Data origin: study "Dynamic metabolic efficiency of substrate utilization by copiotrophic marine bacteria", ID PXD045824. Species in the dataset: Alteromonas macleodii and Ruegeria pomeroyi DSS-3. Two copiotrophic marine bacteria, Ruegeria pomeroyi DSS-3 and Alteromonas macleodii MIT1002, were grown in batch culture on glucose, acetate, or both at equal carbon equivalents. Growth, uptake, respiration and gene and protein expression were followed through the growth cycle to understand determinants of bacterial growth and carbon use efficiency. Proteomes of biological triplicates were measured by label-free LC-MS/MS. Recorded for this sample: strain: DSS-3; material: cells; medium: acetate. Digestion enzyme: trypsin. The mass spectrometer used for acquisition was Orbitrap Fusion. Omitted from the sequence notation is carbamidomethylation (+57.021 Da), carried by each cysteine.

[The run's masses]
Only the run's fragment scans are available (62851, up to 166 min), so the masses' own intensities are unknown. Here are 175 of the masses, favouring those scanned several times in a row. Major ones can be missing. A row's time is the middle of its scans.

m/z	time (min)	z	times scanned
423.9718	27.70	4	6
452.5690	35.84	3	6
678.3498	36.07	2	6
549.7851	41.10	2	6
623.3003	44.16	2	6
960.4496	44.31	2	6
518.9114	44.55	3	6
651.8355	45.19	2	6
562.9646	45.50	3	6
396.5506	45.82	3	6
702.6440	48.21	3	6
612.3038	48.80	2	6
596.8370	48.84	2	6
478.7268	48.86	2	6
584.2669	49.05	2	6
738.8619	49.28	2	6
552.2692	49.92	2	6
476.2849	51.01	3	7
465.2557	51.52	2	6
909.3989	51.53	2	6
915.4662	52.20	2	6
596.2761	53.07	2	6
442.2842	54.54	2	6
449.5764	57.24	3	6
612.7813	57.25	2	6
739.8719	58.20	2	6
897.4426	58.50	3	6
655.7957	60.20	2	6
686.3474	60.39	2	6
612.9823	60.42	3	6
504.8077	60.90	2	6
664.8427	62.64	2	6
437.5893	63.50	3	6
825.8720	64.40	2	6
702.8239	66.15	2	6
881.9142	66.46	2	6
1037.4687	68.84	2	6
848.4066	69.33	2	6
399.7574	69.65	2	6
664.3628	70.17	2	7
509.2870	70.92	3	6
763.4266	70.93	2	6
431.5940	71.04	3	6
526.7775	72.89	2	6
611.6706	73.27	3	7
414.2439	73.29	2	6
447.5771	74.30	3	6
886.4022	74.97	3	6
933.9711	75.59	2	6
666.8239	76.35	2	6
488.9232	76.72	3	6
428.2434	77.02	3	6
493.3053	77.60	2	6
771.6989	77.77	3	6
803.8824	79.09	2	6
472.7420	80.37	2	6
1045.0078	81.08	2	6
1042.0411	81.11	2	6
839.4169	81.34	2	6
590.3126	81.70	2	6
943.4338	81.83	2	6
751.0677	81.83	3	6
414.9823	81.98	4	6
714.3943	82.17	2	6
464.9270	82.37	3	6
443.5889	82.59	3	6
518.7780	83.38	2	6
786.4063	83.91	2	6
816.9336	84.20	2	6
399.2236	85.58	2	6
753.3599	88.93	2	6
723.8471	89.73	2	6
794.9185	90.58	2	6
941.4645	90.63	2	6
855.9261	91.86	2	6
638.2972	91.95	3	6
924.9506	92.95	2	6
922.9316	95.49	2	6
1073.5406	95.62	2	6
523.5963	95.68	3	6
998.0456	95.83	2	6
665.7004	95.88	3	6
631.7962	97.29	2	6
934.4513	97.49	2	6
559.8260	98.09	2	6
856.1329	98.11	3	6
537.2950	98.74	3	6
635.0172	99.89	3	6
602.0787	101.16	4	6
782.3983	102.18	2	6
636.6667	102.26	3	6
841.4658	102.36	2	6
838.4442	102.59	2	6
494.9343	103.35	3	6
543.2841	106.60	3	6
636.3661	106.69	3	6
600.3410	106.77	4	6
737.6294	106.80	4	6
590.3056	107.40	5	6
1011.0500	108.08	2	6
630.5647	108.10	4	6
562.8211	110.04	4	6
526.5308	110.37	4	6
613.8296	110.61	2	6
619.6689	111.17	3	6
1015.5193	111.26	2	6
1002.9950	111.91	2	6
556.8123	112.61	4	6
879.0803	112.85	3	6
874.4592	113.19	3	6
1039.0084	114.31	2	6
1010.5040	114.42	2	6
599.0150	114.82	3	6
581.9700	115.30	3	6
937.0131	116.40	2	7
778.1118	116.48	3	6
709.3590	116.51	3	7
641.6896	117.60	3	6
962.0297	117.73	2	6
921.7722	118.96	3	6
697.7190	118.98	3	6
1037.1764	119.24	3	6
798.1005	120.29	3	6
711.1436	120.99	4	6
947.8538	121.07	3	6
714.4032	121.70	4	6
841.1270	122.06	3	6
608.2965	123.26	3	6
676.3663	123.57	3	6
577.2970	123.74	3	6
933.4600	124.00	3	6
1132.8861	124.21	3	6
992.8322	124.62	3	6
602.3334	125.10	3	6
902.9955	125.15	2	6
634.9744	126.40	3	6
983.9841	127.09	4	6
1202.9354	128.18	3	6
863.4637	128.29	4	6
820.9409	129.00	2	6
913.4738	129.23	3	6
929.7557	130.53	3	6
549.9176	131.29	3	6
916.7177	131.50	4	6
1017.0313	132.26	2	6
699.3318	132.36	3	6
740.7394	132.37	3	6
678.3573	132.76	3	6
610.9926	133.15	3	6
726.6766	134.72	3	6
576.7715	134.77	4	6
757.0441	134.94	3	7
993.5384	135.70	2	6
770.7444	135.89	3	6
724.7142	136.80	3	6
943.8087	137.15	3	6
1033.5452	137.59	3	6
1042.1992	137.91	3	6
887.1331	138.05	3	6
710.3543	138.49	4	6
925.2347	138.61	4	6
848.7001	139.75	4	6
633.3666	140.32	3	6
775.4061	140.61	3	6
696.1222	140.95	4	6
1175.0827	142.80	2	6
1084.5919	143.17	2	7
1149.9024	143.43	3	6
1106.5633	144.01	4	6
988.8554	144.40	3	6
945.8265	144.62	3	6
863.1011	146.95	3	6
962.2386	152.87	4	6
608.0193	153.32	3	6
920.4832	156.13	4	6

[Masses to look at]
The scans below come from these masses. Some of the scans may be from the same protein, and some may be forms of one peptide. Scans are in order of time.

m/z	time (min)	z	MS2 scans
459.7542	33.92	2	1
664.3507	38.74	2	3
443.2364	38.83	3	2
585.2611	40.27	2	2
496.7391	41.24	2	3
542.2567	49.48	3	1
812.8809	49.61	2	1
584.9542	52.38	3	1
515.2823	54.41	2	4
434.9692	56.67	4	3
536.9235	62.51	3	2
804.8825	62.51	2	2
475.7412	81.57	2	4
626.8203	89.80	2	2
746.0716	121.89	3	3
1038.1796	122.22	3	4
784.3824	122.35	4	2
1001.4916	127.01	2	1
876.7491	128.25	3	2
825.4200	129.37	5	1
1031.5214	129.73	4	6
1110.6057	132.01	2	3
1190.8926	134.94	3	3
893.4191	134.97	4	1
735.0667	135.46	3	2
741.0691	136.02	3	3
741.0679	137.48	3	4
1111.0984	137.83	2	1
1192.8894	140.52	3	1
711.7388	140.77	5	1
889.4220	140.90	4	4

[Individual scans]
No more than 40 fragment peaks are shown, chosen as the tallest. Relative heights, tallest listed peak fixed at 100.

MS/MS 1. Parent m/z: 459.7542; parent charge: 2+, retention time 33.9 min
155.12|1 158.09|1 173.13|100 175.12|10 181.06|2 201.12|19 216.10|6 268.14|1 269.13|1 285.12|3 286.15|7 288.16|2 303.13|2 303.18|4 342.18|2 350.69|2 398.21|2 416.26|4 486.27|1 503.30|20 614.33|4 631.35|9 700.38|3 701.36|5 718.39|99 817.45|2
Explained peaks: y1 175.12; y2 303.18; y3 416.26; y4 503.30; y5 631.35; y6 718.39; y7 817.45; b2 201.12; b3 288.16; y1-17 158.09; y2-17 286.15; y4-17 486.27; y5-17 614.33; y6-18 700.38; y6-17 701.36; y6-18^2+ 350.69; b4-18 398.21; a2 173.13; internal-SQ 216.10; internal-SQS-18 285.12; internal-SQS 303.13
Best hit: TVSQSIQR
Probability: 0.99
Protein: Small ribosomal subunit protein uS2 (rpsB, Q5LRZ4)

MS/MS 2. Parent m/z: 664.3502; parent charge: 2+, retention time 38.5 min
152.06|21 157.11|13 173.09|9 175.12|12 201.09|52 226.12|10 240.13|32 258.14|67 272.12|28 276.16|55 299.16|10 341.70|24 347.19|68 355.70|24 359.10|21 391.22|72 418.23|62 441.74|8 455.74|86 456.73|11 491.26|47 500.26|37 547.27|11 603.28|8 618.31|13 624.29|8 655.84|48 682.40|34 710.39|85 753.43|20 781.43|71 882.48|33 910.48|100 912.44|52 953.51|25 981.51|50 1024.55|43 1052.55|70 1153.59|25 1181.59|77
Explained peaks: y2 276.16; y3 347.19; y4 418.23; y5 547.27; y6 618.31; b5 500.26; b6^2+ 299.16; b7 710.39; b7^2+ 355.70; b8 781.43; b8^2+ 391.22; b9 910.48; b9^2+ 455.74; b10 981.51; b10^2+ 491.26; b11 1052.55; b12 1181.59; y2-18 258.14; y12-18 1153.59; a7 682.40; a9 882.48; a10 953.51; a11 1024.55; parent-17^2+ 655.84; internal-AE-28 173.09; internal-AE 201.09; internal-AEA 272.12
Best hit: RQASGPIAEAAEK
Probability: 0.99
Protein: Small ribosomal subunit protein uS2 (rpsB, Q5LRZ4)

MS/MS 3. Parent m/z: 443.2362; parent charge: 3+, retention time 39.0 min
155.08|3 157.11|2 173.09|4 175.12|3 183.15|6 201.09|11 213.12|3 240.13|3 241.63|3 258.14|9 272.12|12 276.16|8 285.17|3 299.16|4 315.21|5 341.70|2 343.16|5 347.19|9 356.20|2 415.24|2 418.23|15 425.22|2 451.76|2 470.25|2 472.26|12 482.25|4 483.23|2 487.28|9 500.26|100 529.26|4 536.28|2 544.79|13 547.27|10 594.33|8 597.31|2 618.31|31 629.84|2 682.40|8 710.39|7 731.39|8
The same neutral mass as scan 2, at another charge and at about the same time. Shared peaks include that scan's b5, b6^2+, b7, y2, y3, y4, y5 and y6.
Explained peaks: y2 276.16; y3 347.19; y4 418.23; y5 547.27; y6 618.31; y7 731.39; b2 285.17; b3 356.20; b5 500.26; b6 597.31; b6^2+ 299.16; b7 710.39; y2-18 258.14; y5-18 529.26; b4-18 425.22; b4-18^2+ 213.12; b5-18 482.25; b5-17 483.23; b5-18^2+ 241.63; a5 472.26; a7 682.40; internal-GP 155.08; internal-AE-28 173.09; internal-AE 201.09; internal-AEA 272.12; internal-AEAA 343.16
Best hit: RQASGPIAEAAEK
Probability: 0.99
Protein: Small ribosomal subunit protein uS2 (rpsB, Q5LRZ4)

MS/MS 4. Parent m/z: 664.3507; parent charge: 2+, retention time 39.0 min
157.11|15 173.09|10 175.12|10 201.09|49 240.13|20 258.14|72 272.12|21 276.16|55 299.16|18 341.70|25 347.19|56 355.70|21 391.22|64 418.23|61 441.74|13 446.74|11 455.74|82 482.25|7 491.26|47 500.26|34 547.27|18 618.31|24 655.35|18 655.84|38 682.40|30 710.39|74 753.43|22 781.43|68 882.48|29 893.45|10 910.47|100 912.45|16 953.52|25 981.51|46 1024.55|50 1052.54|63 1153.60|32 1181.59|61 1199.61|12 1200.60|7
Same neutral mass as scan 3, at another charge and at about the same time. Shared peaks include that scan's b5, b6^2+, b7, y2, y3, y4, y5 and y6.
Explained peaks: y2 276.16; y3 347.19; y4 418.23; y5 547.27; y6 618.31; b5 500.26; b6^2+ 299.16; b7 710.39; b7^2+ 355.70; b8 781.43; b8^2+ 391.22; b9 910.47; b9^2+ 455.74; b10 981.51; b10^2+ 491.26; b11 1052.54; b12 1181.59; y2-18 258.14; b9-17 893.45; b9-18^2+ 446.74; a7 682.40; a8 753.43; a9 882.48; a10 953.52; a11 1024.55; a12 1153.60; parent-18^2+ 655.35; parent-17^2+ 655.84; internal-AE-28 173.09; internal-AE 201.09; internal-AEA 272.12
Best hit: RQASGPIAEAAEK
Probability: 0.99
Protein: Small ribosomal subunit protein uS2 (rpsB, Q5LRZ4)

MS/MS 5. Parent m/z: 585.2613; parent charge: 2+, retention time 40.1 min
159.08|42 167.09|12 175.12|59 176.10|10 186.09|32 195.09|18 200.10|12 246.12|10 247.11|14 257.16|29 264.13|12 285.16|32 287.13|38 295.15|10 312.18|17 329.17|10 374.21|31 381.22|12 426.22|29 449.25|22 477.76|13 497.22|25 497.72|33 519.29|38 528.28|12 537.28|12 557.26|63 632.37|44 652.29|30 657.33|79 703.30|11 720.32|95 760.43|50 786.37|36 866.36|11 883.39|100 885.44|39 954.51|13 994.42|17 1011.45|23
Explained peaks: y1 175.12; y2 312.18; y3 426.22; y4 557.26; y5 720.32; y6 883.39; y7 1011.45; b2 159.08; b3 287.13; y2-17 295.15; y5-17 703.30; y6-17 866.36; y7-17 994.42; y7-17^2+ 497.72; internal-AQ 200.10
Best hit: SAQYYMNHR
Probability: 0.99
Protein: Small ribosomal subunit protein uS2 (rpsB, Q5LRZ4)
Apparently also in the isolation window: LTGHQISAVSR (2+), giving y5 519.29; b5 537.28; y6 632.37; y7 760.43; y9 954.51

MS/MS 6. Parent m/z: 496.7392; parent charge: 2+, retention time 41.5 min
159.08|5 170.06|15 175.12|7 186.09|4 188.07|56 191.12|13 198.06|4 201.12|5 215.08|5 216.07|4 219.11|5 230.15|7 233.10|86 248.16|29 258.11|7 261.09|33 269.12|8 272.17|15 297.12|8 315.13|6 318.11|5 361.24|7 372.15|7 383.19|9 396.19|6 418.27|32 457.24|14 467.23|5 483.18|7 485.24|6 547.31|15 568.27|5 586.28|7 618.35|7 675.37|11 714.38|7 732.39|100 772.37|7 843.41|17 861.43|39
Explained peaks: y2 248.16; y3 361.24; y4 418.27; y5 547.31; y6 618.35; y7 675.37; y8 732.39; y9 861.43; b2 261.09; b3 318.11; y2-18 230.15; y8-18 714.38; y9-18 843.41; a2 233.10; internal-GGA 186.09; internal-GAE 258.11; internal-EGGA 315.13
Best hit: MEGGAEGLTK
Probability: 0.99
Protein: Small ribosomal subunit protein uS2 (rpsB, Q5LRZ4)

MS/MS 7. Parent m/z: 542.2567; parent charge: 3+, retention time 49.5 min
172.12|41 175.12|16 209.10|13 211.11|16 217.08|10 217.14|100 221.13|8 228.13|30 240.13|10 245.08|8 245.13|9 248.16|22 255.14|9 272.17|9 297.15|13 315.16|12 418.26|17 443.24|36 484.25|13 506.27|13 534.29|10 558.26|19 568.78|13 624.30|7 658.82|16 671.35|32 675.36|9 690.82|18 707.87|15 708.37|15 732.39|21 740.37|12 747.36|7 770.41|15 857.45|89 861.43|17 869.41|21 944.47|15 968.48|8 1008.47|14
Compared with scan 6, this peptide measures about 632.28 Da heavier. The peaks in common include that scan's y2, y4, y7, y8 and y9.
Explained peaks: y2 248.16; y4 418.26; y7 675.36; y8 732.39; y9 861.43; y10 1008.47; y11^2+ 568.78; y13^2+ 690.82; y14^2+ 747.36; b2 245.13; y10-64 944.47; y12-18^2+ 624.30; y13-64^2+ 658.82; a2 217.14
Best hit: MIDEKM[+15.9949]EGGAEGLTK
Probability: 0.99
Protein: Small ribosomal subunit protein uS2 (rpsB, Q5LRZ4)
Apparently also in the isolation window: VQSVLDGNPR (2+), giving y1 175.12; b2 228.13; y2 272.17; b3 315.16; y4 443.24; y5 558.26; y6 671.35; y7 770.41; y8 857.45

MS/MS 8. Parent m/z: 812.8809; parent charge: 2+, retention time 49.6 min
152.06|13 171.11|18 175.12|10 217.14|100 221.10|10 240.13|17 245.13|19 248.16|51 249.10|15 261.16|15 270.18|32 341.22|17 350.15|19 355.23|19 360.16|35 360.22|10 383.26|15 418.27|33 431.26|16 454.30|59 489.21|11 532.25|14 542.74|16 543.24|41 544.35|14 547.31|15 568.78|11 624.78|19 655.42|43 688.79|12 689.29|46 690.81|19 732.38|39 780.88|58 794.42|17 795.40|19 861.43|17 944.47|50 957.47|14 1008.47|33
Same neutral mass as scan 7, in a different charge state and at about the same time. Recurring here: scan 7's b2, y2, y4, y8, y9, y10, y11^2+ and y13^2+.
Explained peaks: y2 248.16; y4 418.27; y5 547.31; y8 732.38; y9 861.43; y10 1008.47; y11^2+ 568.78; y13^2+ 690.81; b2 245.13; b3 360.16; b4 489.21; b13^2+ 689.29; y10-64 944.47; y12-17^2+ 624.78; a2 217.14; parent-64^2+ 780.88; internal-GL 171.11
Best hit: MIDEKM[+15.9949]EGGAEGLTK
Probability: 0.99
Protein: Small ribosomal subunit protein uS2 (rpsB, Q5LRZ4)

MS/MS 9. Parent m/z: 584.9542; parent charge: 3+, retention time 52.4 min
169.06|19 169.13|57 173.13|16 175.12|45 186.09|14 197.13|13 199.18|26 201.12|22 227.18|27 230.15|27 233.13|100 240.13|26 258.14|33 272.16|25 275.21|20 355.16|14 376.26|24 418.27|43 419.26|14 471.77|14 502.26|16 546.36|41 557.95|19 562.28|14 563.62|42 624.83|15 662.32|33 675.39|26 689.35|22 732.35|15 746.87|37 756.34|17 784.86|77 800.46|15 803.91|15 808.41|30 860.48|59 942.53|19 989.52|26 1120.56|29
Compared with scan 7, the neutral mass is about 128.09 Da heavier. Moved by the same mass: that scan's y2 to 376.26 (y3 here), y4 to 546.36 (y5 here), y8 to 860.48 (y9 here), y9 to 989.52 (y10 here).
Explained peaks: y2 275.21; y3 376.26; y5 546.36; y6 675.39; y9 860.48; y10 989.52; y11 1120.56; y12^2+ 624.83; y13^2+ 689.35; y14^2+ 746.87; b2-64 197.13; a2 233.13; parent-64^3+ 563.62; internal-GGA 186.09; internal-GLT 272.16
Best hit: M[+15.9949]IDEKMEGGAEGLTKK
Probability: 0.99
Protein: Small ribosomal subunit protein uS2 (rpsB, Q5LRZ4)

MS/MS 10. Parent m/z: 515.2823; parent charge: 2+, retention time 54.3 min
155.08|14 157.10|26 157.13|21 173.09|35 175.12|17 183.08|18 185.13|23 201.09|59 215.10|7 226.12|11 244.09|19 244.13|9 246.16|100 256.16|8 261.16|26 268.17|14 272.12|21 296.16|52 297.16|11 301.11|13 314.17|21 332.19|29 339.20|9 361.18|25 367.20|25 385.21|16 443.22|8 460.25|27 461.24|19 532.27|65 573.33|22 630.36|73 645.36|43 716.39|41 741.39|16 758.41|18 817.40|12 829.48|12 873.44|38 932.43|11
Explained peaks: y2 261.16; y3 332.19; y4 461.24; y5 532.27; y6 645.36; y7 716.39; y8 829.48; b2 201.09; b3 314.17; b4 385.21; y2-17 244.13; y4-18 443.22; b2-18 183.08; b3-18 296.16; b4-18 367.20; a2 173.09; internal-AL-28 157.13; internal-AL 185.13; internal-ALA 256.16
Best hit: EALAIAEANK
Probability: 0.99
Protein: Small ribosomal subunit protein uS2 (rpsB, Q5LRZ4)
Apparently also in the isolation window: GVDQGLVDAR (2+), giving b2 157.10; y1 175.12; y2 246.16; b3 272.12; y3 361.18; y4 460.25; y5 573.33; y6 630.36; y7 758.41; y8 873.44

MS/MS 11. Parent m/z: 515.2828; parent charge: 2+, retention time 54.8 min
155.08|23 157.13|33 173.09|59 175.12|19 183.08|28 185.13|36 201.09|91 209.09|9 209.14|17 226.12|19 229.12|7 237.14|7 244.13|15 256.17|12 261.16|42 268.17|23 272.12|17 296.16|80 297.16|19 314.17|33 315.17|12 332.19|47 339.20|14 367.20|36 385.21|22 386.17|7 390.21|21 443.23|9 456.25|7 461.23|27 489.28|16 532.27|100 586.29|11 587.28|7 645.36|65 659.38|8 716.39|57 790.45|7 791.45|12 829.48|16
The same precursor as scan 10. Shared peaks include scan 10's b4, y2, y3, y4, y5, y6, y7 and y8.
Explained peaks: y2 261.16; y3 332.19; y4 461.23; y5 532.27; y6 645.36; y7 716.39; y8 829.48; b2 201.09; b3 314.17; b4 385.21; y2-17 244.13; y3-17 315.17; y4-18 443.23; b2-18 183.08; b3-18 296.16; b4-18 367.20; a2 173.09; internal-AL-28 157.13; internal-AL 185.13; internal-ALA 256.17; internal-AEA 272.12; internal-AEAN 386.17
Best hit: EALAIAEANK
Probability: 0.99
Protein: Small ribosomal subunit protein uS2 (rpsB, Q5LRZ4)

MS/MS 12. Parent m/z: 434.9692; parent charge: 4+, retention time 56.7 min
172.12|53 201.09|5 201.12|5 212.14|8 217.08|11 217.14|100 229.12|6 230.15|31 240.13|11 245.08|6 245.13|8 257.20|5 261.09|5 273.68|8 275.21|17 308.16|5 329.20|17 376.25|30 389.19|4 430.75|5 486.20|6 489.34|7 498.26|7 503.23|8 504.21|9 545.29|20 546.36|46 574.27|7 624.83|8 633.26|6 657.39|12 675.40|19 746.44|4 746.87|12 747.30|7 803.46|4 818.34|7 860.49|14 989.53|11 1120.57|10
Against scan 9, this peptide measures about 15.99 Da lighter. Shared peaks include that scan's y3, y5, y6, y9, y10, y11, y12^2+ and y14^2+.
Explained peaks: y2 275.21; y3 376.25; y4 489.34; y5 546.36; y5^2+ 273.68; y6 675.40; y7 746.44; y8 803.46; y9 860.49; y9^2+ 430.75; y10 989.53; y11 1120.57; y12^2+ 624.83; y14^2+ 746.87; b2 245.13; y2-18 257.20; y6-18 657.39; y6-18^2+ 329.20; a2 217.14; internal-AE 201.09; internal-ID-28 201.12; internal-TK-18 212.14; internal-DE-28 217.08; internal-ID 229.12; internal-TK 230.15; internal-DE 245.08; internal-ME 261.09; internal-EKM 389.19; internal-DEKM 504.21
Best hit: MIDEKMEGGAEGLTKK
Probability: 0.99
Protein: Small ribosomal subunit protein uS2 (rpsB, Q5LRZ4)

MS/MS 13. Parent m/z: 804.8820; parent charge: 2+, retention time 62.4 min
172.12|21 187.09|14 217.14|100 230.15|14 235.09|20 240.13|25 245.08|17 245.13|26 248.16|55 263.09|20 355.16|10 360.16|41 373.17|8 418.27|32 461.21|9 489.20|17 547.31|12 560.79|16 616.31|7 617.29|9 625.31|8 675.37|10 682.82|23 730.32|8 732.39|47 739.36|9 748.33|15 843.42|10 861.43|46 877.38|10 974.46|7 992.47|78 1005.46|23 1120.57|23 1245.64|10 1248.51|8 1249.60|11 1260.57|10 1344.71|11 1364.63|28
Relative to scan 8, this peptide measures about 16.00 Da lighter. The peaks in common include scan 8's b2, b3, b4, y2, y4, y5, y8 and y9. Shifted by that mass, divided by the ion's charge: that scan's y10 to 992.47, y11^2+ to 560.79, y13^2+ to 682.82.
Explained peaks: y2 248.16; y4 418.27; y5 547.31; y7 675.37; y8 732.39; y9 861.43; y10 992.47; y11 1120.57; y11^2+ 560.79; y12 1249.60; y12^2+ 625.31; y13 1364.63; y13^2+ 682.82; y14^2+ 739.36; b2 245.13; b3 360.16; b4 489.20; b5 617.29; b6 748.33; b7 877.38; b12 1248.51; y2-18 230.15; y9-18 843.42; y10-18 974.46; y12-18^2+ 616.31; b6-18 730.32; a2 217.14; a4 461.21; internal-DE 245.08; internal-DEK-18 355.16; internal-DEK 373.17
Best hit: MIDEKMEGGAEGLTK
Probability: 0.99
Protein: Small ribosomal subunit protein uS2 (rpsB, Q5LRZ4)

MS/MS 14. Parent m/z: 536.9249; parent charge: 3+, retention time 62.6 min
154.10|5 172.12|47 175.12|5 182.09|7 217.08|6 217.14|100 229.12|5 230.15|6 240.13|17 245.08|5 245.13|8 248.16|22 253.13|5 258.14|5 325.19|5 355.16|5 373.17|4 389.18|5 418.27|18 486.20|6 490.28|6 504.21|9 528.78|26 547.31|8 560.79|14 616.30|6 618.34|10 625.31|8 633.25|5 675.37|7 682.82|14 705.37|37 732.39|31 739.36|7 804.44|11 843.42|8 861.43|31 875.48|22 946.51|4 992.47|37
Same neutral mass as scan 13, at another charge and at about the same time. Recurring here: scan 13's y7, y8, y9, y10, y11^2+, y12^2+, y13^2+ and y14^2+.
Explained peaks: y2 248.16; y4 418.27; y5 547.31; y6 618.34; y7 675.37; y8 732.39; y9 861.43; y10 992.47; y11^2+ 560.79; y12^2+ 625.31; y13^2+ 682.82; y14^2+ 739.36; b2 245.13; y2-18 230.15; y9-18 843.42; y12-18^2+ 616.30; a2 217.14; internal-DE-28 217.08; internal-ID 229.12; internal-EK-18 240.13; internal-DE 245.08; internal-EK 258.14; internal-DEK-18 355.16; internal-DEK 373.17; internal-EKM 389.18; internal-DEKM 504.21
Best hit: MIDEKMEGGAEGLTK
Probability: 0.99
Protein: Small ribosomal subunit protein uS2 (rpsB, Q5LRZ4)
Apparently also in the isolation window: QAAVSQMLAR (2+), giving y1 175.12; y4 490.28; y6 705.37; y7 804.44; y8 875.48; y9 946.51

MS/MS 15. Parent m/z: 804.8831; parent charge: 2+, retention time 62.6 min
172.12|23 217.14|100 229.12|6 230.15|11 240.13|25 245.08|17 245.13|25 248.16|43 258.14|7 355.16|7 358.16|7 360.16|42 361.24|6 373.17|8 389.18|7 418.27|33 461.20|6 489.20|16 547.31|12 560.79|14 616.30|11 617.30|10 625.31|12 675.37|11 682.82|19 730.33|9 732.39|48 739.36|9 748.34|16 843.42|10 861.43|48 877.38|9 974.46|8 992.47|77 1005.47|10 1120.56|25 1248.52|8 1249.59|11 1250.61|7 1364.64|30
Same neutral mass as scan 14, in a different charge state and at about the same time. The peaks in common include that scan's y7, y8, y9, y10, y11^2+, y12^2+, y13^2+ and y14^2+.
Explained peaks: y2 248.16; y3 361.24; y4 418.27; y5 547.31; y7 675.37; y8 732.39; y9 861.43; y10 992.47; y11 1120.56; y11^2+ 560.79; y12^2+ 625.31; y13 1364.64; y13^2+ 682.82; y14^2+ 739.36; b2 245.13; b3 360.16; b4 489.20; b5 617.30; b6 748.34; b7 877.38; b12 1248.52; y2-18 230.15; y9-18 843.42; y10-18 974.46; y12-18^2+ 616.30; b6-18 730.33; a2 217.14; a4 461.20; internal-ID 229.12; internal-EK-18 240.13; internal-DE 245.08; internal-EK 258.14; internal-DEK-18 355.16; internal-IDE 358.16; internal-DEK 373.17; internal-EKM 389.18
Best hit: MIDEKMEGGAEGLTK
Probability: 0.99
Protein: Small ribosomal subunit protein uS2 (rpsB, Q5LRZ4)

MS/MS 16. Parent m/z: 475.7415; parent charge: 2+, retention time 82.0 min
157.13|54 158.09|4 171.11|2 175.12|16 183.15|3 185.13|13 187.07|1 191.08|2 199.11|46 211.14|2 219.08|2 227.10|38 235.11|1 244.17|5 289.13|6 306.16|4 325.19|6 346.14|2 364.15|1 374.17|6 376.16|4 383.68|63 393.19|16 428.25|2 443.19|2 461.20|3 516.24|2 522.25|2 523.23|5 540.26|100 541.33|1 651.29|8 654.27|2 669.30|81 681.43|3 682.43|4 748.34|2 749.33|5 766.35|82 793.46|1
Explained peaks: y1 175.12; y2 306.16; y3 393.19; y4 540.26; y5 669.30; y6 766.35; y6^2+ 383.68; b2 185.13; y1-17 158.09; y2-17 289.13; y3-17 376.16; y4-18 522.25; y4-17 523.23; y5-18 651.29; y6-18 748.34; y6-17 749.33; a2 157.13; internal-LP-28 183.15; internal-SM-28 191.08; internal-PE-28 199.11; internal-LP 211.14; internal-SM 219.08; internal-PE 227.10; internal-FS 235.11; internal-EFS-18 346.14; internal-EFS 364.15; internal-PEF 374.17; internal-PEFS 461.20
Best hit: ALPEFSMR
Probability: 0.99
Protein: Small ribosomal subunit protein uS2 (rpsB, Q5LRZ4)

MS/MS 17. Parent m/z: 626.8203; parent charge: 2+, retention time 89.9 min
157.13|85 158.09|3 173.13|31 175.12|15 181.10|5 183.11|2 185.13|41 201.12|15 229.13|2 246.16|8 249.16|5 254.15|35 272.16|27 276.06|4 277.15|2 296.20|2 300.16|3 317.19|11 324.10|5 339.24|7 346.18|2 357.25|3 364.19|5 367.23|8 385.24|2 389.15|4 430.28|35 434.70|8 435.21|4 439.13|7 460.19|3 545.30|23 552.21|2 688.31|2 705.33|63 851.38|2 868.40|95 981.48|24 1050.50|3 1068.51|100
Explained peaks: y1 175.12; y2 246.16; y3 317.19; y4 430.28; y5 545.30; y6 705.33; y7 868.40; y7^2+ 434.70; y8 981.48; y9 1068.51; b2 185.13; b3 272.16; b4 385.24; y1-17 158.09; y2-17 229.13; y6-17 688.31; y9-18 1050.50; b3-18 254.15; b4-18 367.23; a2 157.13; a4 357.25; internal-IS-28 173.13; internal-IS-18 183.11; internal-IS 201.12; internal-LY-28 249.16; internal-CD 276.06; internal-LY 277.15; internal-YC 324.10; internal-SLY-18 346.18; internal-SLY 364.19; internal-CDL 389.15; internal-YCD 439.13; internal-CDLA 460.19; internal-LYCD 552.21
Best hit: AISLYCDLAAR
Probability: 0.99
Protein: Small ribosomal subunit protein uS2 (rpsB, Q5LRZ4)

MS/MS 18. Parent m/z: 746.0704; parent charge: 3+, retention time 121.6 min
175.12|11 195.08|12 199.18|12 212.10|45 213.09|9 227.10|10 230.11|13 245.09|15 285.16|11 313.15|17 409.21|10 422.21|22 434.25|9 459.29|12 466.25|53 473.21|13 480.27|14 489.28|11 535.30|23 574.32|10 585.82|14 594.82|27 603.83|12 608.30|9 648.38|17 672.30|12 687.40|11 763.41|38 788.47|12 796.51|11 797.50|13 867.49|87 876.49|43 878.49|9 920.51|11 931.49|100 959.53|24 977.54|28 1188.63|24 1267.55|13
Explained peaks: y4 459.29; y5 574.32; y6 687.40; y8 931.49; y8^2+ 466.25; b3 285.16; b4 422.21; b5 535.30; b6 648.38; b7 763.41; b8 876.49; b9 977.54; b9^2+ 489.28; b11^2+ 603.83; y7-17^2+ 409.21; y8-64 867.49; y8-64^2+ 434.25; b9-18 959.53; b9-18^2+ 480.27; b11-18 1188.63; b11-18^2+ 594.82; internal-TQ-18 212.10; internal-TQ 230.11; internal-PM[+15.9949] 245.09; internal-PM[+15.9949]LD 473.21; internal-PM[+15.9949]LDQA 672.30
Best hit: NGIHILDLTQTVPM[+15.9949]LDQALK
Probability: 0.99
Protein: Small ribosomal subunit protein uS2 (rpsB, Q5LRZ4)

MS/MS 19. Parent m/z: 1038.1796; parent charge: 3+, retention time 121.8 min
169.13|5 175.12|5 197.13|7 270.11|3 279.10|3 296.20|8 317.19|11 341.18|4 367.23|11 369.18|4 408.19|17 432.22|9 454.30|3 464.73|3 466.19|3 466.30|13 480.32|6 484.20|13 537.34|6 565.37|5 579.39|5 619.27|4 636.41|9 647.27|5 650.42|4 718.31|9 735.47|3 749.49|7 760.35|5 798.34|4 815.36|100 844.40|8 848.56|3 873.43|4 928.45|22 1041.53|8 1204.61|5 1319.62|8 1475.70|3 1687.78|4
Explained peaks: y1 175.12; y3 317.19; y4 432.22; y7 718.31; y8 815.36; y8^2+ 408.19; y9 928.45; y9^2+ 464.73; y10 1041.53; y12 1319.62; y16 1687.78; y16^2+ 844.40; b5 480.32; b6 579.39; b7 650.42; b8 749.49; b9 848.56; y8-17 798.34; internal-PV-28 169.13; internal-PV 197.13; internal-PDG 270.11; internal-DY 279.10; internal-PVV 296.20; internal-GIPV 367.23; internal-PDGV 369.18; internal-PVVAV 466.30; internal-PDGVD 484.20; internal-PVVAVV 565.37; internal-PDGVDY 647.27
Best hit: LGIPVVAVVDTNCSPDGVDYIIPGNDDAAR
Probability: 0.99
Protein: Small ribosomal subunit protein uS2 (rpsB, Q5LRZ4)

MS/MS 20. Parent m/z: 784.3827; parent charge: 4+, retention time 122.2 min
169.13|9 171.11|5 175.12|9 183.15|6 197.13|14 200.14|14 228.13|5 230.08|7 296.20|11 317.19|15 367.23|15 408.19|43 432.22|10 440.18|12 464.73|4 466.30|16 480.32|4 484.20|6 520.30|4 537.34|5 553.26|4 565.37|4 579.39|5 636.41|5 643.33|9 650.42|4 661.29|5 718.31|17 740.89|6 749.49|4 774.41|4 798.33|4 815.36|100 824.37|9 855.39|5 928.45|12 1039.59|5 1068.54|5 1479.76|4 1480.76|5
Explained peaks: y1 175.12; y3 317.19; y4 432.22; y6 661.29; y7 718.31; y8 815.36; y8^2+ 408.19; y9 928.45; y9^2+ 464.73; y16^2+ 855.39; b2 171.11; b5 480.32; b6 579.39; b7 650.42; b8 749.49; y8-17 798.33; internal-PV-28 169.13; internal-PV 197.13; internal-ND 230.08; internal-PVV 296.20; internal-GIPV 367.23; internal-PVVAV 466.30; internal-PVVAVV 565.37
Best hit: LGIPVVAVVDTNCSPDGVDYIIPGNDDAAR with a sodium ion in place of a proton (+21.982 Da) (unlocalised)
Probability: 0.40
Also possible: anything else, probability 0.60
Protein: Small ribosomal subunit protein uS2 (rpsB, Q5LRZ4), if the peptide is right

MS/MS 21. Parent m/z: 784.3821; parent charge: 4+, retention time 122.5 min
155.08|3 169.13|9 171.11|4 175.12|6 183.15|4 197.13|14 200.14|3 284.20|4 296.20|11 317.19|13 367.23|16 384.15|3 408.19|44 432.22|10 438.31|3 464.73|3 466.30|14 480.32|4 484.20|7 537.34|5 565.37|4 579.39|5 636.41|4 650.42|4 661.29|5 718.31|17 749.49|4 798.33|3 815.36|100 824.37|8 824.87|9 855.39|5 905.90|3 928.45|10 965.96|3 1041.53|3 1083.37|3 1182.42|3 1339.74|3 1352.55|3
Against scan 19, the neutral mass is about 21.98 Da heavier. Shared peaks include that scan's y3, y4, y7, y8, y8^2+, y9, y9^2+ and y10. Moved by the same mass, divided by the ion's charge: that scan's y16^2+ to 855.39.
Explained peaks: y1 175.12; y3 317.19; y4 432.22; y6 661.29; y7 718.31; y8 815.36; y8^2+ 408.19; y9 928.45; y9^2+ 464.73; y10 1041.53; y16^2+ 855.39; b2 171.11; b3 284.20; b5 480.32; b6 579.39; b7 650.42; b8 749.49; y8-17 798.33; internal-PG 155.08; internal-PV-28 169.13; internal-PV 197.13; internal-PVV 296.20; internal-GIPV 367.23; internal-PGND 384.15; internal-PVVAV 466.30; internal-PVVAVV 565.37
Best hit: LGIPVVAVVDTNCSPDGVDYIIPGNDDAAR, carrying a sodium ion in place of a proton (+21.982 Da) at an undetermined site
Probability: 0.90
Protein: Small ribosomal subunit protein uS2 (rpsB, Q5LRZ4)

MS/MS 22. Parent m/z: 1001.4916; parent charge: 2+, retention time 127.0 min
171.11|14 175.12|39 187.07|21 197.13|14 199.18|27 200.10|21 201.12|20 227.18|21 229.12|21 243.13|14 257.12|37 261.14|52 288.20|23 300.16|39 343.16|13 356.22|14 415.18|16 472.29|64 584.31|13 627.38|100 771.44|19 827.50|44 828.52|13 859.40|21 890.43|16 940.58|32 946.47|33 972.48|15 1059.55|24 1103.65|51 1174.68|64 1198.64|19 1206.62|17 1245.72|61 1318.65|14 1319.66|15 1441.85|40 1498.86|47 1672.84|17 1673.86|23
Explained peaks: y2 261.14; b9 859.40; b10 972.48; y2-18 243.13
Best hit: AALDGMTAQLGAAGVDLGELE
Probability: 0.60
Also possible: anything else, probability 0.40
Protein: Small ribosomal subunit protein uS2 (rpsB, Q5LRZ4), if the peptide is right

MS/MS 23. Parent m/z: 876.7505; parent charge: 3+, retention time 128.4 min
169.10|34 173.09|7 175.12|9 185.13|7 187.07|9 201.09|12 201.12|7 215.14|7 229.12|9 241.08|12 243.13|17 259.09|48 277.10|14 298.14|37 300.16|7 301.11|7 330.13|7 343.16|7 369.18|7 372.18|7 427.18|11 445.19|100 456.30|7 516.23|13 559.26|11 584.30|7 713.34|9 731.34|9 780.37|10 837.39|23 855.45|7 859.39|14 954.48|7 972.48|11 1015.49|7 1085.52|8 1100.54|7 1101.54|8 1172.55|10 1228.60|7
Explained peaks: y2 277.10; y4 445.19; y5 516.23; b6 559.26; b8 731.34; b9 859.39; b10 972.48; b12 1100.54; b14 1228.60; y2-18 259.09; y3-18 330.13; y4-18 427.18; b8-18 713.34; b10-18 954.48; internal-AP 169.10; internal-TA 173.09; internal-AL 185.13; internal-GE 187.07; internal-EA 201.09; internal-LD-28 201.12; internal-EL-28 215.14; internal-LD 229.12; internal-EL 243.13; internal-EAP 298.14; internal-ALD 300.16; internal-AGVD 343.16; internal-EAPA 369.18; internal-ELE 372.18; b12 13C 1101.54
Best hit: AALDGMTAQLGAAGVDLGELEEAPAEE
Probability: 0.90
Protein: Small ribosomal subunit protein uS2 (rpsB, Q5LRZ4)

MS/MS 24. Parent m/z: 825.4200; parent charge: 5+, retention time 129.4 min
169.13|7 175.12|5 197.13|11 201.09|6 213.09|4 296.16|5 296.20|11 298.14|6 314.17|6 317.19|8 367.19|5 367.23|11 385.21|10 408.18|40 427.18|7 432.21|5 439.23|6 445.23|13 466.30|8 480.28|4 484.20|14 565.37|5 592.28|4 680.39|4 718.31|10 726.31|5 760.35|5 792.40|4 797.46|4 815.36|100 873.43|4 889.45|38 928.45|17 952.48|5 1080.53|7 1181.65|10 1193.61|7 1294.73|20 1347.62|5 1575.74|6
Relative to scan 19, the neutral mass is about 1010.55 Da heavier. Shared peaks include scan 19's y1, y3, y7, y8, y8^2+ and y9.
Explained peaks: y1 175.12; y3 317.19; y7 718.31; y8 815.36; y8^2+ 408.18; y9 928.45; b2 201.09; b3 314.17; b4 385.21; b12 1181.65; b13 1294.73; b3-18 296.16; b4-18 367.19; b5-18 480.28; internal-PV-28 169.13; internal-PV 197.13; internal-PD 213.09; internal-PVV 296.20; internal-GIPV 367.23; internal-PVVAV 466.30; internal-PDGVD 484.20; internal-PVVAVV 565.37
Best hit: EALAIAEANKLGIPVVAVVDTNCSPDGVDYIIPGNDDAAR
Probability: 0.90
Protein: Small ribosomal subunit protein uS2 (rpsB, Q5LRZ4)

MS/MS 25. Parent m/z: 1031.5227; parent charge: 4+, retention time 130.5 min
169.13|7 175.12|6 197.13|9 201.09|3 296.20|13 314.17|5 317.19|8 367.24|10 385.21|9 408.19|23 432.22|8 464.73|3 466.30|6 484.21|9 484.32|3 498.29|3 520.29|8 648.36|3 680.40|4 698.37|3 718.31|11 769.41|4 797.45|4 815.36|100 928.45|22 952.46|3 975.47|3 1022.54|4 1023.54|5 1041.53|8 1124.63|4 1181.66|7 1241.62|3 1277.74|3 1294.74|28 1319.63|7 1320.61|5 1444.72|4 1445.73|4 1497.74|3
The same neutral mass as scan 24, in a different charge state. The peaks in common include scan 24's b12, b13, y1, y3, y7, y8, y8^2+ and y9.
Explained peaks: y1 175.12; y3 317.19; y4 432.22; y7 718.31; y8 815.36; y8^2+ 408.19; y9 928.45; y9^2+ 464.73; y10 1041.53; y12 1319.63; b2 201.09; b3 314.17; b4 385.21; b5 498.29; b7 698.37; b8 769.41; b11 1124.63; b12 1181.66; b13 1294.74; internal-PV-28 169.13; internal-PV 197.13; internal-PVV 296.20; internal-GIPV 367.24; internal-PVVAV 466.30; internal-PDGVD 484.21
Best hit: EALAIAEANKLGIPVVAVVDTNCSPDGVDYIIPGNDDAAR
Probability: 0.90
Protein: Small ribosomal subunit protein uS2 (rpsB, Q5LRZ4)

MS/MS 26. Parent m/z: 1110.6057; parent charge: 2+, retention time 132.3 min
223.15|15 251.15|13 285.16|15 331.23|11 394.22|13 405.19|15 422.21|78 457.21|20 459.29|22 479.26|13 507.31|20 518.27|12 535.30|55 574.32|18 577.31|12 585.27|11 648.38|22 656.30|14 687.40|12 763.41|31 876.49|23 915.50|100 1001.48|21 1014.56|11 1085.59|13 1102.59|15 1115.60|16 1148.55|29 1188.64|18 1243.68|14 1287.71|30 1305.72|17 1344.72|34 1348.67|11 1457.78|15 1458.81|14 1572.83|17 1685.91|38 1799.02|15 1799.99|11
Compared with scan 18, the neutral mass is about 15.99 Da lighter. Shared peaks include scan 18's b4, b5, b6, b7, b8, y4, y5 and y6. Shifted by that mass: scan 18's y8 to 915.50.
Explained peaks: y3 331.23; y4 459.29; y5 574.32; y6 687.40; y8 915.50; y9 1014.56; y10 1115.60; y11 1243.68; y12 1344.72; y14 1572.83; y15 1685.91; y16 1799.02; b3 285.16; b4 422.21; b5 535.30; b6 648.38; b7 763.41; b8 876.49; b12 1305.72; b4-17 405.19; b5-17 518.27; b11-18 1188.64; b12-18 1287.71; a4 394.22; internal-IH-28 223.15; internal-IH 251.15; internal-PMLD 457.21; internal-HILD 479.26; internal-PMLDQ 585.27
Best hit: NGIHILDLTQTVPMLDQALK
Probability: 0.99
Protein: Small ribosomal subunit protein uS2 (rpsB, Q5LRZ4)

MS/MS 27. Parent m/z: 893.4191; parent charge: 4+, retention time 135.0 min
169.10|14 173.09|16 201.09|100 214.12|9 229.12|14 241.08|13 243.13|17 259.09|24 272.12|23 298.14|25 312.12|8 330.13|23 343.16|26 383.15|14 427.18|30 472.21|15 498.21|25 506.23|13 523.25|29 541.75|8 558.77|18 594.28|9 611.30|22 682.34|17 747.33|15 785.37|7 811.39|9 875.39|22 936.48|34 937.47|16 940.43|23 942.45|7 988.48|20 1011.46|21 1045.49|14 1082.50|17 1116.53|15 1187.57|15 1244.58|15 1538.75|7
Explained peaks: b8 747.33; b9 875.39; b10 988.48; b11 1045.49; b12 1116.53; b13 1187.57; b14 1244.58; y2-18 201.09; y3-18 272.12; y4-18 343.16; internal-AAA 214.12; internal-EAP 298.14; internal-EEA-18 312.12; internal-EEA 330.13; internal-EEAP 427.18
Best hit: AALDGM[+15.9949]TAQLGAAGVDLGELEEAPAEEALAEEAAAEA
Probability: 0.60
Also possible: anything else, probability 0.40
Protein: Small ribosomal subunit protein uS2 (rpsB, Q5LRZ4), if the peptide is right

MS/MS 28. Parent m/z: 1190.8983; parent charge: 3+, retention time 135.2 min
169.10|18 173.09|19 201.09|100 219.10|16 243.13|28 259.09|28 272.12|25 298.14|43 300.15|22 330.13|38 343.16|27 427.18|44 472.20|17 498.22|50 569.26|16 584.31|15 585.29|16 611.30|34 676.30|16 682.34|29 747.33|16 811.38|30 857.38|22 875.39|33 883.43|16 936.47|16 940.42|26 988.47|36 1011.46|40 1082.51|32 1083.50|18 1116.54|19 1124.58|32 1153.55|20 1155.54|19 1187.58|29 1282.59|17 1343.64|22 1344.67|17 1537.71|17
Explained peaks: y2 219.10; b7 676.30; b8 747.33; b9 875.39; b10 988.47; b12 1116.54; b13 1187.58; y2-18 201.09; y3-18 272.12; y4-18 343.16; b9-18 857.38; internal-EAP 298.14; internal-ALD 300.15; internal-EEA 330.13; internal-EEAP 427.18; internal-PAEEA 498.22; internal-PAEEAL 611.30
Best hit: AALDGM[+15.9949]TAQLGAAGVDLGELEEAPAEEALAEEAAAEA
Probability: 0.60
Also possible: anything else, probability 0.40
Protein: Small ribosomal subunit protein uS2 (rpsB, Q5LRZ4), if the peptide is right

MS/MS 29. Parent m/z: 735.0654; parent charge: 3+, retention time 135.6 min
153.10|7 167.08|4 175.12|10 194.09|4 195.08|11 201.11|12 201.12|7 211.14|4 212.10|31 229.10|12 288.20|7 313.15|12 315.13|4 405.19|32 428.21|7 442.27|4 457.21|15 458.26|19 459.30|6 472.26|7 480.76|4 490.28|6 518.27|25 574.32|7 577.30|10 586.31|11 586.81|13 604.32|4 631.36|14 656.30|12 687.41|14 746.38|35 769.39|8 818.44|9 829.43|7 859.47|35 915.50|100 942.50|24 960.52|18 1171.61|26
Against scan 26, the neutral mass is about 17.02 Da lighter. Recurring here: that scan's y4, y5, y6 and y8. Moved by the same mass: scan 26's b4 to 405.19, b5 to 518.27, b6 to 631.36, b7 to 746.38, b8 to 859.47.
Explained peaks: y4 459.30; y5 574.32; y6 687.41; y7 818.44; y8 915.50; y8^2+ 458.26; b4 405.19; b5 518.27; b6 631.36; b7 746.38; b8 859.47; b9 960.52; b9^2+ 480.76; y4-17 442.27; b4-18^2+ 194.09; b9-18 942.50; b11-18 1171.61; b11-18^2+ 586.31; a5 490.28; internal-PM-28 201.11; internal-TV 201.12; internal-PM 229.10; internal-DQA 315.13; internal-LDQA 428.21; internal-PMLD 457.21; b11-18^2+ 13C 586.81
Best hit: N[-17.0265]GIHILDLTQTVPMLDQALK
Probability: 0.70
Also possible: anything else, probability 0.30
Protein: Small ribosomal subunit protein uS2 (rpsB, Q5LRZ4), if the peptide is right

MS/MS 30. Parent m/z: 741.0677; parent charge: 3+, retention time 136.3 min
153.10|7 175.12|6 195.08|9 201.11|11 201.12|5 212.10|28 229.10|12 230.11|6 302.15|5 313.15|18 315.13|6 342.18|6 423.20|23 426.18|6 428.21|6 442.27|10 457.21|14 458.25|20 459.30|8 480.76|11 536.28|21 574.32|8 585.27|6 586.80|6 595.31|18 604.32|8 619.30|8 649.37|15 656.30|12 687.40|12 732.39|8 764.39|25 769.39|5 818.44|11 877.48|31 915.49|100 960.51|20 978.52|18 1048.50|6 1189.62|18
Relative to scan 26, this peptide measures about 0.98 Da heavier. Shared peaks include scan 26's y5, y6 and y8. Moved by the same mass: that scan's b4 to 423.20, b5 to 536.28, b6 to 649.37, b7 to 764.39, b8 to 877.48.
Explained peaks: y5 574.32; y6 687.40; y7 818.44; y8 915.49; y8^2+ 458.25; b4 423.20; b4^2+ 212.10; b5 536.28; b6 649.37; b7 764.39; b8 877.48; b9 978.52; b11^2+ 604.32; b9-18 960.51; b9-18^2+ 480.76; b11-18 1189.62; b11-18^2+ 595.31; internal-PM-28 201.11; internal-TV 201.12; internal-PM 229.10; internal-TQ 230.11; internal-DQA 315.13; internal-LDQA 428.21; internal-PMLD 457.21; internal-PMLDQ 585.27; internal-PMLDQA 656.30
Best hit: N[+0.9840]GIHILDLTQTVPMLDQALK
Probability: 0.95
Protein: Small ribosomal subunit protein uS2 (rpsB, Q5LRZ4)

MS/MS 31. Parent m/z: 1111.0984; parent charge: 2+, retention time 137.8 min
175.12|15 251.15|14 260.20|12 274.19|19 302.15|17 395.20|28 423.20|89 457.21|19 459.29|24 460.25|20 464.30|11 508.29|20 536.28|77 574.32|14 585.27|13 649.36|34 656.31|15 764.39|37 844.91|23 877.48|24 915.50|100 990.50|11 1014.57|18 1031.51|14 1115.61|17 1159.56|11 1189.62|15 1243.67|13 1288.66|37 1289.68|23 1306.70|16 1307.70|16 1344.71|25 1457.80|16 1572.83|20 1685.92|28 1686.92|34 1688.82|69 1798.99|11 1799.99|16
Same neutral mass as scan 30, at another charge, but 2 min later. Shared peaks include that scan's b4, b5, b6, b7, b8, y5 and y8.
Explained peaks: y2 260.20; y4 459.29; y5 574.32; y8 915.50; y9 1014.57; y10 1115.61; y11 1243.67; y12 1344.71; y13 1457.80; y14 1572.83; y15 1685.92; y16 1798.99; b4 423.20; b5 536.28; b6 649.36; b7 764.39; b8 877.48; b12 1306.70; b11-18 1189.62; a4 395.20; a5 508.29; internal-IH 251.15; internal-PMLD 457.21; internal-PMLDQ 585.27; internal-PMLDQA 656.31; b12 13C 1307.70; y15 13C 1686.92; y16 13C 1799.99
Best hit: N[+0.9840]GIHILDLTQTVPMLDQALK
Probability: 0.85
Also possible: anything else, probability 0.15
Protein: Small ribosomal subunit protein uS2 (rpsB, Q5LRZ4)

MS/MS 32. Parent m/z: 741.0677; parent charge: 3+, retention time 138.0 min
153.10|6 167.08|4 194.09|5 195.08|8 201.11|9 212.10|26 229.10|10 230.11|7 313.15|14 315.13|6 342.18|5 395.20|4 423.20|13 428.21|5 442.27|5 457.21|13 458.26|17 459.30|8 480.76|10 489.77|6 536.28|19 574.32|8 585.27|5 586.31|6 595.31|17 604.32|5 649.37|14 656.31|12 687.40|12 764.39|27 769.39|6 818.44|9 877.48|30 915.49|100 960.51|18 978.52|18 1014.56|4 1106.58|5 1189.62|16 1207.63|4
Same precursor as scan 30, but 2 min later. The peaks in common include that scan's b8, b9, b11^2+, y5, y6, y7, y8 and y8^2+.
Explained peaks: y5 574.32; y6 687.40; y7 818.44; y8 915.49; y8^2+ 458.26; y9 1014.56; b4 423.20; b4^2+ 212.10; b5 536.28; b6 649.37; b7 764.39; b8 877.48; b9 978.52; b9^2+ 489.77; b10 1106.58; b11 1207.63; b11^2+ 604.32; y4-17 442.27; b9-18 960.51; b9-18^2+ 480.76; b11-18 1189.62; b11-18^2+ 595.31; a4 395.20; internal-PM-28 201.11; internal-PM 229.10; internal-TQ 230.11; internal-DQA 315.13; internal-PML 342.18; internal-LDQA 428.21; internal-PMLD 457.21; internal-PMLDQ 585.27; internal-PMLDQA 656.31
Best hit: N[+0.9840]GIHILDLTQTVPMLDQALK
Probability: 0.98
Protein: Small ribosomal subunit protein uS2 (rpsB, Q5LRZ4)

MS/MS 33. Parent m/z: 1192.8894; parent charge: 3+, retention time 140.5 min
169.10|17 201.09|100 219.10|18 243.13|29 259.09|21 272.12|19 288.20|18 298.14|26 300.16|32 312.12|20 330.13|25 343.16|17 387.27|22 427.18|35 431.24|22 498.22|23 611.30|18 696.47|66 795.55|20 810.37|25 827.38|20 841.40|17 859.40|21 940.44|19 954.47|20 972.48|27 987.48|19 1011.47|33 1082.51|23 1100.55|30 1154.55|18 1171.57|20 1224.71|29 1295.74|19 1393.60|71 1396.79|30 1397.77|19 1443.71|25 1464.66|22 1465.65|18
Explained peaks: y3 312.12; y14 1393.60; y15 1464.66; b9 859.40; b10 972.48; b12 1100.55; b13 1171.57; b9-18 841.40; b10-18 954.47; b12-18 1082.51; b13-17 1154.55; internal-GVD 272.12; internal-EAP 298.14; internal-ALD 300.16; internal-EEA 330.13; internal-AGVD 343.16; internal-EEAP 427.18; internal-PAEEA 498.22; internal-PAEEAL 611.30
Best hit: AALDGMTAQLGAAGVDLGELEEAPAEEALAEEAAAEA + a sodium ion in place of a proton (+21.982 Da) (site open)
Probability: 0.40
Also possible: anything else, probability 0.60
Protein: Small ribosomal subunit protein uS2 (rpsB, Q5LRZ4), if the peptide is right

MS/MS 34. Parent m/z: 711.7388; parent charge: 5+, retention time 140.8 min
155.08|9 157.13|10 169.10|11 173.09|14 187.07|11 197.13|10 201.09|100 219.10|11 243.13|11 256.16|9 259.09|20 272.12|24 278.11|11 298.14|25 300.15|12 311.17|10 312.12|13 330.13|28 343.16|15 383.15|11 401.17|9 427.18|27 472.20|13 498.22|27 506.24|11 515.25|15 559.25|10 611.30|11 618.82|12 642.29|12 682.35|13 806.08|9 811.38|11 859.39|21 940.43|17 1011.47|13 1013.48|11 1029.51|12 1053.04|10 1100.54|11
Against scan 23, the neutral mass is about 926.43 Da heavier. Recurring here: scan 23's b6, b9 and b12.
Explained peaks: y2 219.10; b3 256.16; b6 559.25; b9 859.39; b11 1029.51; b12 1100.54; y2-18 201.09; y3-18 272.12; y4-18 343.16; b7-18 642.29; internal-EAP 298.14; internal-ALD 300.15; internal-EEA-18 312.12; internal-EEA 330.13; internal-AEEA 401.17; internal-EEAP 427.18; internal-PAEEA 498.22; internal-PAEEAL 611.30
Best hit: AALDGMTAQLGAAGVDLGELEEAPAEEALAEEAAAEA
Probability: 0.60
Also possible: anything else, probability 0.40
Protein: Small ribosomal subunit protein uS2 (rpsB, Q5LRZ4), if the peptide is right

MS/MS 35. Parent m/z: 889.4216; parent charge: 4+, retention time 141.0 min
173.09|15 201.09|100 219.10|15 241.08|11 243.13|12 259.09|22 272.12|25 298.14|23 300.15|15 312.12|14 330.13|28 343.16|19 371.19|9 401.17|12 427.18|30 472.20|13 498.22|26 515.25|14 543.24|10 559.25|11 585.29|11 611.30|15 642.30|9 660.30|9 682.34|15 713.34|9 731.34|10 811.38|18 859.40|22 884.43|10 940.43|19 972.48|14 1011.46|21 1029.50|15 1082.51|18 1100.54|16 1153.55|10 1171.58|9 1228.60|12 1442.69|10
Relative to scan 23, the neutral mass is about 926.43 Da heavier. The peaks in common include scan 23's b6, b8, b9, b10, b12 and b14.
Explained peaks: y2 219.10; b4 371.19; b6 559.25; b7 660.30; b8 731.34; b9 859.40; b10 972.48; b11 1029.50; b12 1100.54; b13 1171.58; b14 1228.60; b16 1442.69; y2-18 201.09; y3-18 272.12; y4-18 343.16; y6-18 543.24; b7-18 642.30; internal-TA 173.09; internal-EE-18 241.08; internal-EL 243.13; internal-EE 259.09; internal-EAP 298.14; internal-ALD 300.15; internal-EEA-18 312.12; internal-EEA 330.13; internal-AEEA 401.17; internal-EEAP 427.18; internal-PAEEA 498.22; internal-PAEEAL 611.30
Best hit: AALDGMTAQLGAAGVDLGELEEAPAEEALAEEAAAEA
Probability: 0.90
Protein: Small ribosomal subunit protein uS2 (rpsB, Q5LRZ4)

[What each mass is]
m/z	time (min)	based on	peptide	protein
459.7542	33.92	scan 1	TVSQSIQR	rpsB
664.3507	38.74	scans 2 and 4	RQASGPIAEAAEK	rpsB
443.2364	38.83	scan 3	RQASGPIAEAAEK	rpsB
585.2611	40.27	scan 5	SAQYYMNHR	rpsB
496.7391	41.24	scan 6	MEGGAEGLTK	rpsB
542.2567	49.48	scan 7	MIDEKM[+15.9949]EGGAEGLTK	rpsB
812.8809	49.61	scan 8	MIDEKM[+15.9949]EGGAEGLTK	rpsB
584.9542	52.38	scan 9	M[+15.9949]IDEKMEGGAEGLTKK	rpsB
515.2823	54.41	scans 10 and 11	EALAIAEANK	rpsB
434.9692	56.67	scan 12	MIDEKMEGGAEGLTKK	rpsB
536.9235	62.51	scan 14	MIDEKMEGGAEGLTK	rpsB
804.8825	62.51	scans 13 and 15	MIDEKMEGGAEGLTK	rpsB
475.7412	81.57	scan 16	ALPEFSMR	rpsB
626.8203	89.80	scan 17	AISLYCDLAAR	rpsB
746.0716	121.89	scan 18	NGIHILDLTQTVPM[+15.9949]LDQALK	rpsB
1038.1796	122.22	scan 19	LGIPVVAVVDTNCSPDGVDYIIPGNDDAAR	rpsB
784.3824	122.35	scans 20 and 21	LGIPVVAVVDTNCSPDGVDYIIPGNDDAAR with a sodium ion in place of a proton (+21.982 Da) (unlocalised)	rpsB
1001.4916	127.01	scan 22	AALDGMTAQLGAAGVDLGELE (uncertain)	rpsB, if the peptide is right
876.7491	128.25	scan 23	AALDGMTAQLGAAGVDLGELEEAPAEE	rpsB
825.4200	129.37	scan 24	EALAIAEANKLGIPVVAVVDTNCSPDGVDYIIPGNDDAAR	rpsB
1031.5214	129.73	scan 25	EALAIAEANKLGIPVVAVVDTNCSPDGVDYIIPGNDDAAR	rpsB
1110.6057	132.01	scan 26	NGIHILDLTQTVPMLDQALK	rpsB
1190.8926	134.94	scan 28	AALDGM[+15.9949]TAQLGAAGVDLGELEEAPAEEALAEEAAAEA (uncertain)	rpsB, if the peptide is right
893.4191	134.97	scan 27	AALDGM[+15.9949]TAQLGAAGVDLGELEEAPAEEALAEEAAAEA (uncertain)	rpsB, if the peptide is right
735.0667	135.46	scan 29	N[-17.0265]GIHILDLTQTVPMLDQALK (uncertain)	rpsB, if the peptide is right
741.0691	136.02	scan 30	N[+0.9840]GIHILDLTQTVPMLDQALK	rpsB
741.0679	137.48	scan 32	N[+0.9840]GIHILDLTQTVPMLDQALK	rpsB
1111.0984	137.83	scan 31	N[+0.9840]GIHILDLTQTVPMLDQALK	rpsB
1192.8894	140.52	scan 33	AALDGMTAQLGAAGVDLGELEEAPAEEALAEEAAAEA, carrying a sodium ion in place of a proton (+21.982 Da) at an undetermined site (only a guess)	rpsB, if the peptide is right
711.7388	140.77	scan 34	AALDGMTAQLGAAGVDLGELEEAPAEEALAEEAAAEA (uncertain)	rpsB, if the peptide is right
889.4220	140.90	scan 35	AALDGMTAQLGAAGVDLGELEEAPAEEALAEEAAAEA	rpsB

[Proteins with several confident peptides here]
- Scans 1, 2, 3, 4, 5, 6, 7, 8, 9, 10, 11, 12, 13, 14, 15, 16, 17, 18, 19, 21, 23, 24, 25, 26, 30, 31, 32 and 35: 14 peptides of Small ribosomal subunit protein uS2 (rpsB, Q5LRZ4). These scans cover residues 2-9, 38-57, 76-97, 108-115, 118-133 and 170-257 of its 257 residues. Scans 20, 22, 27, 28, 29, 33 and 34 may belong here too.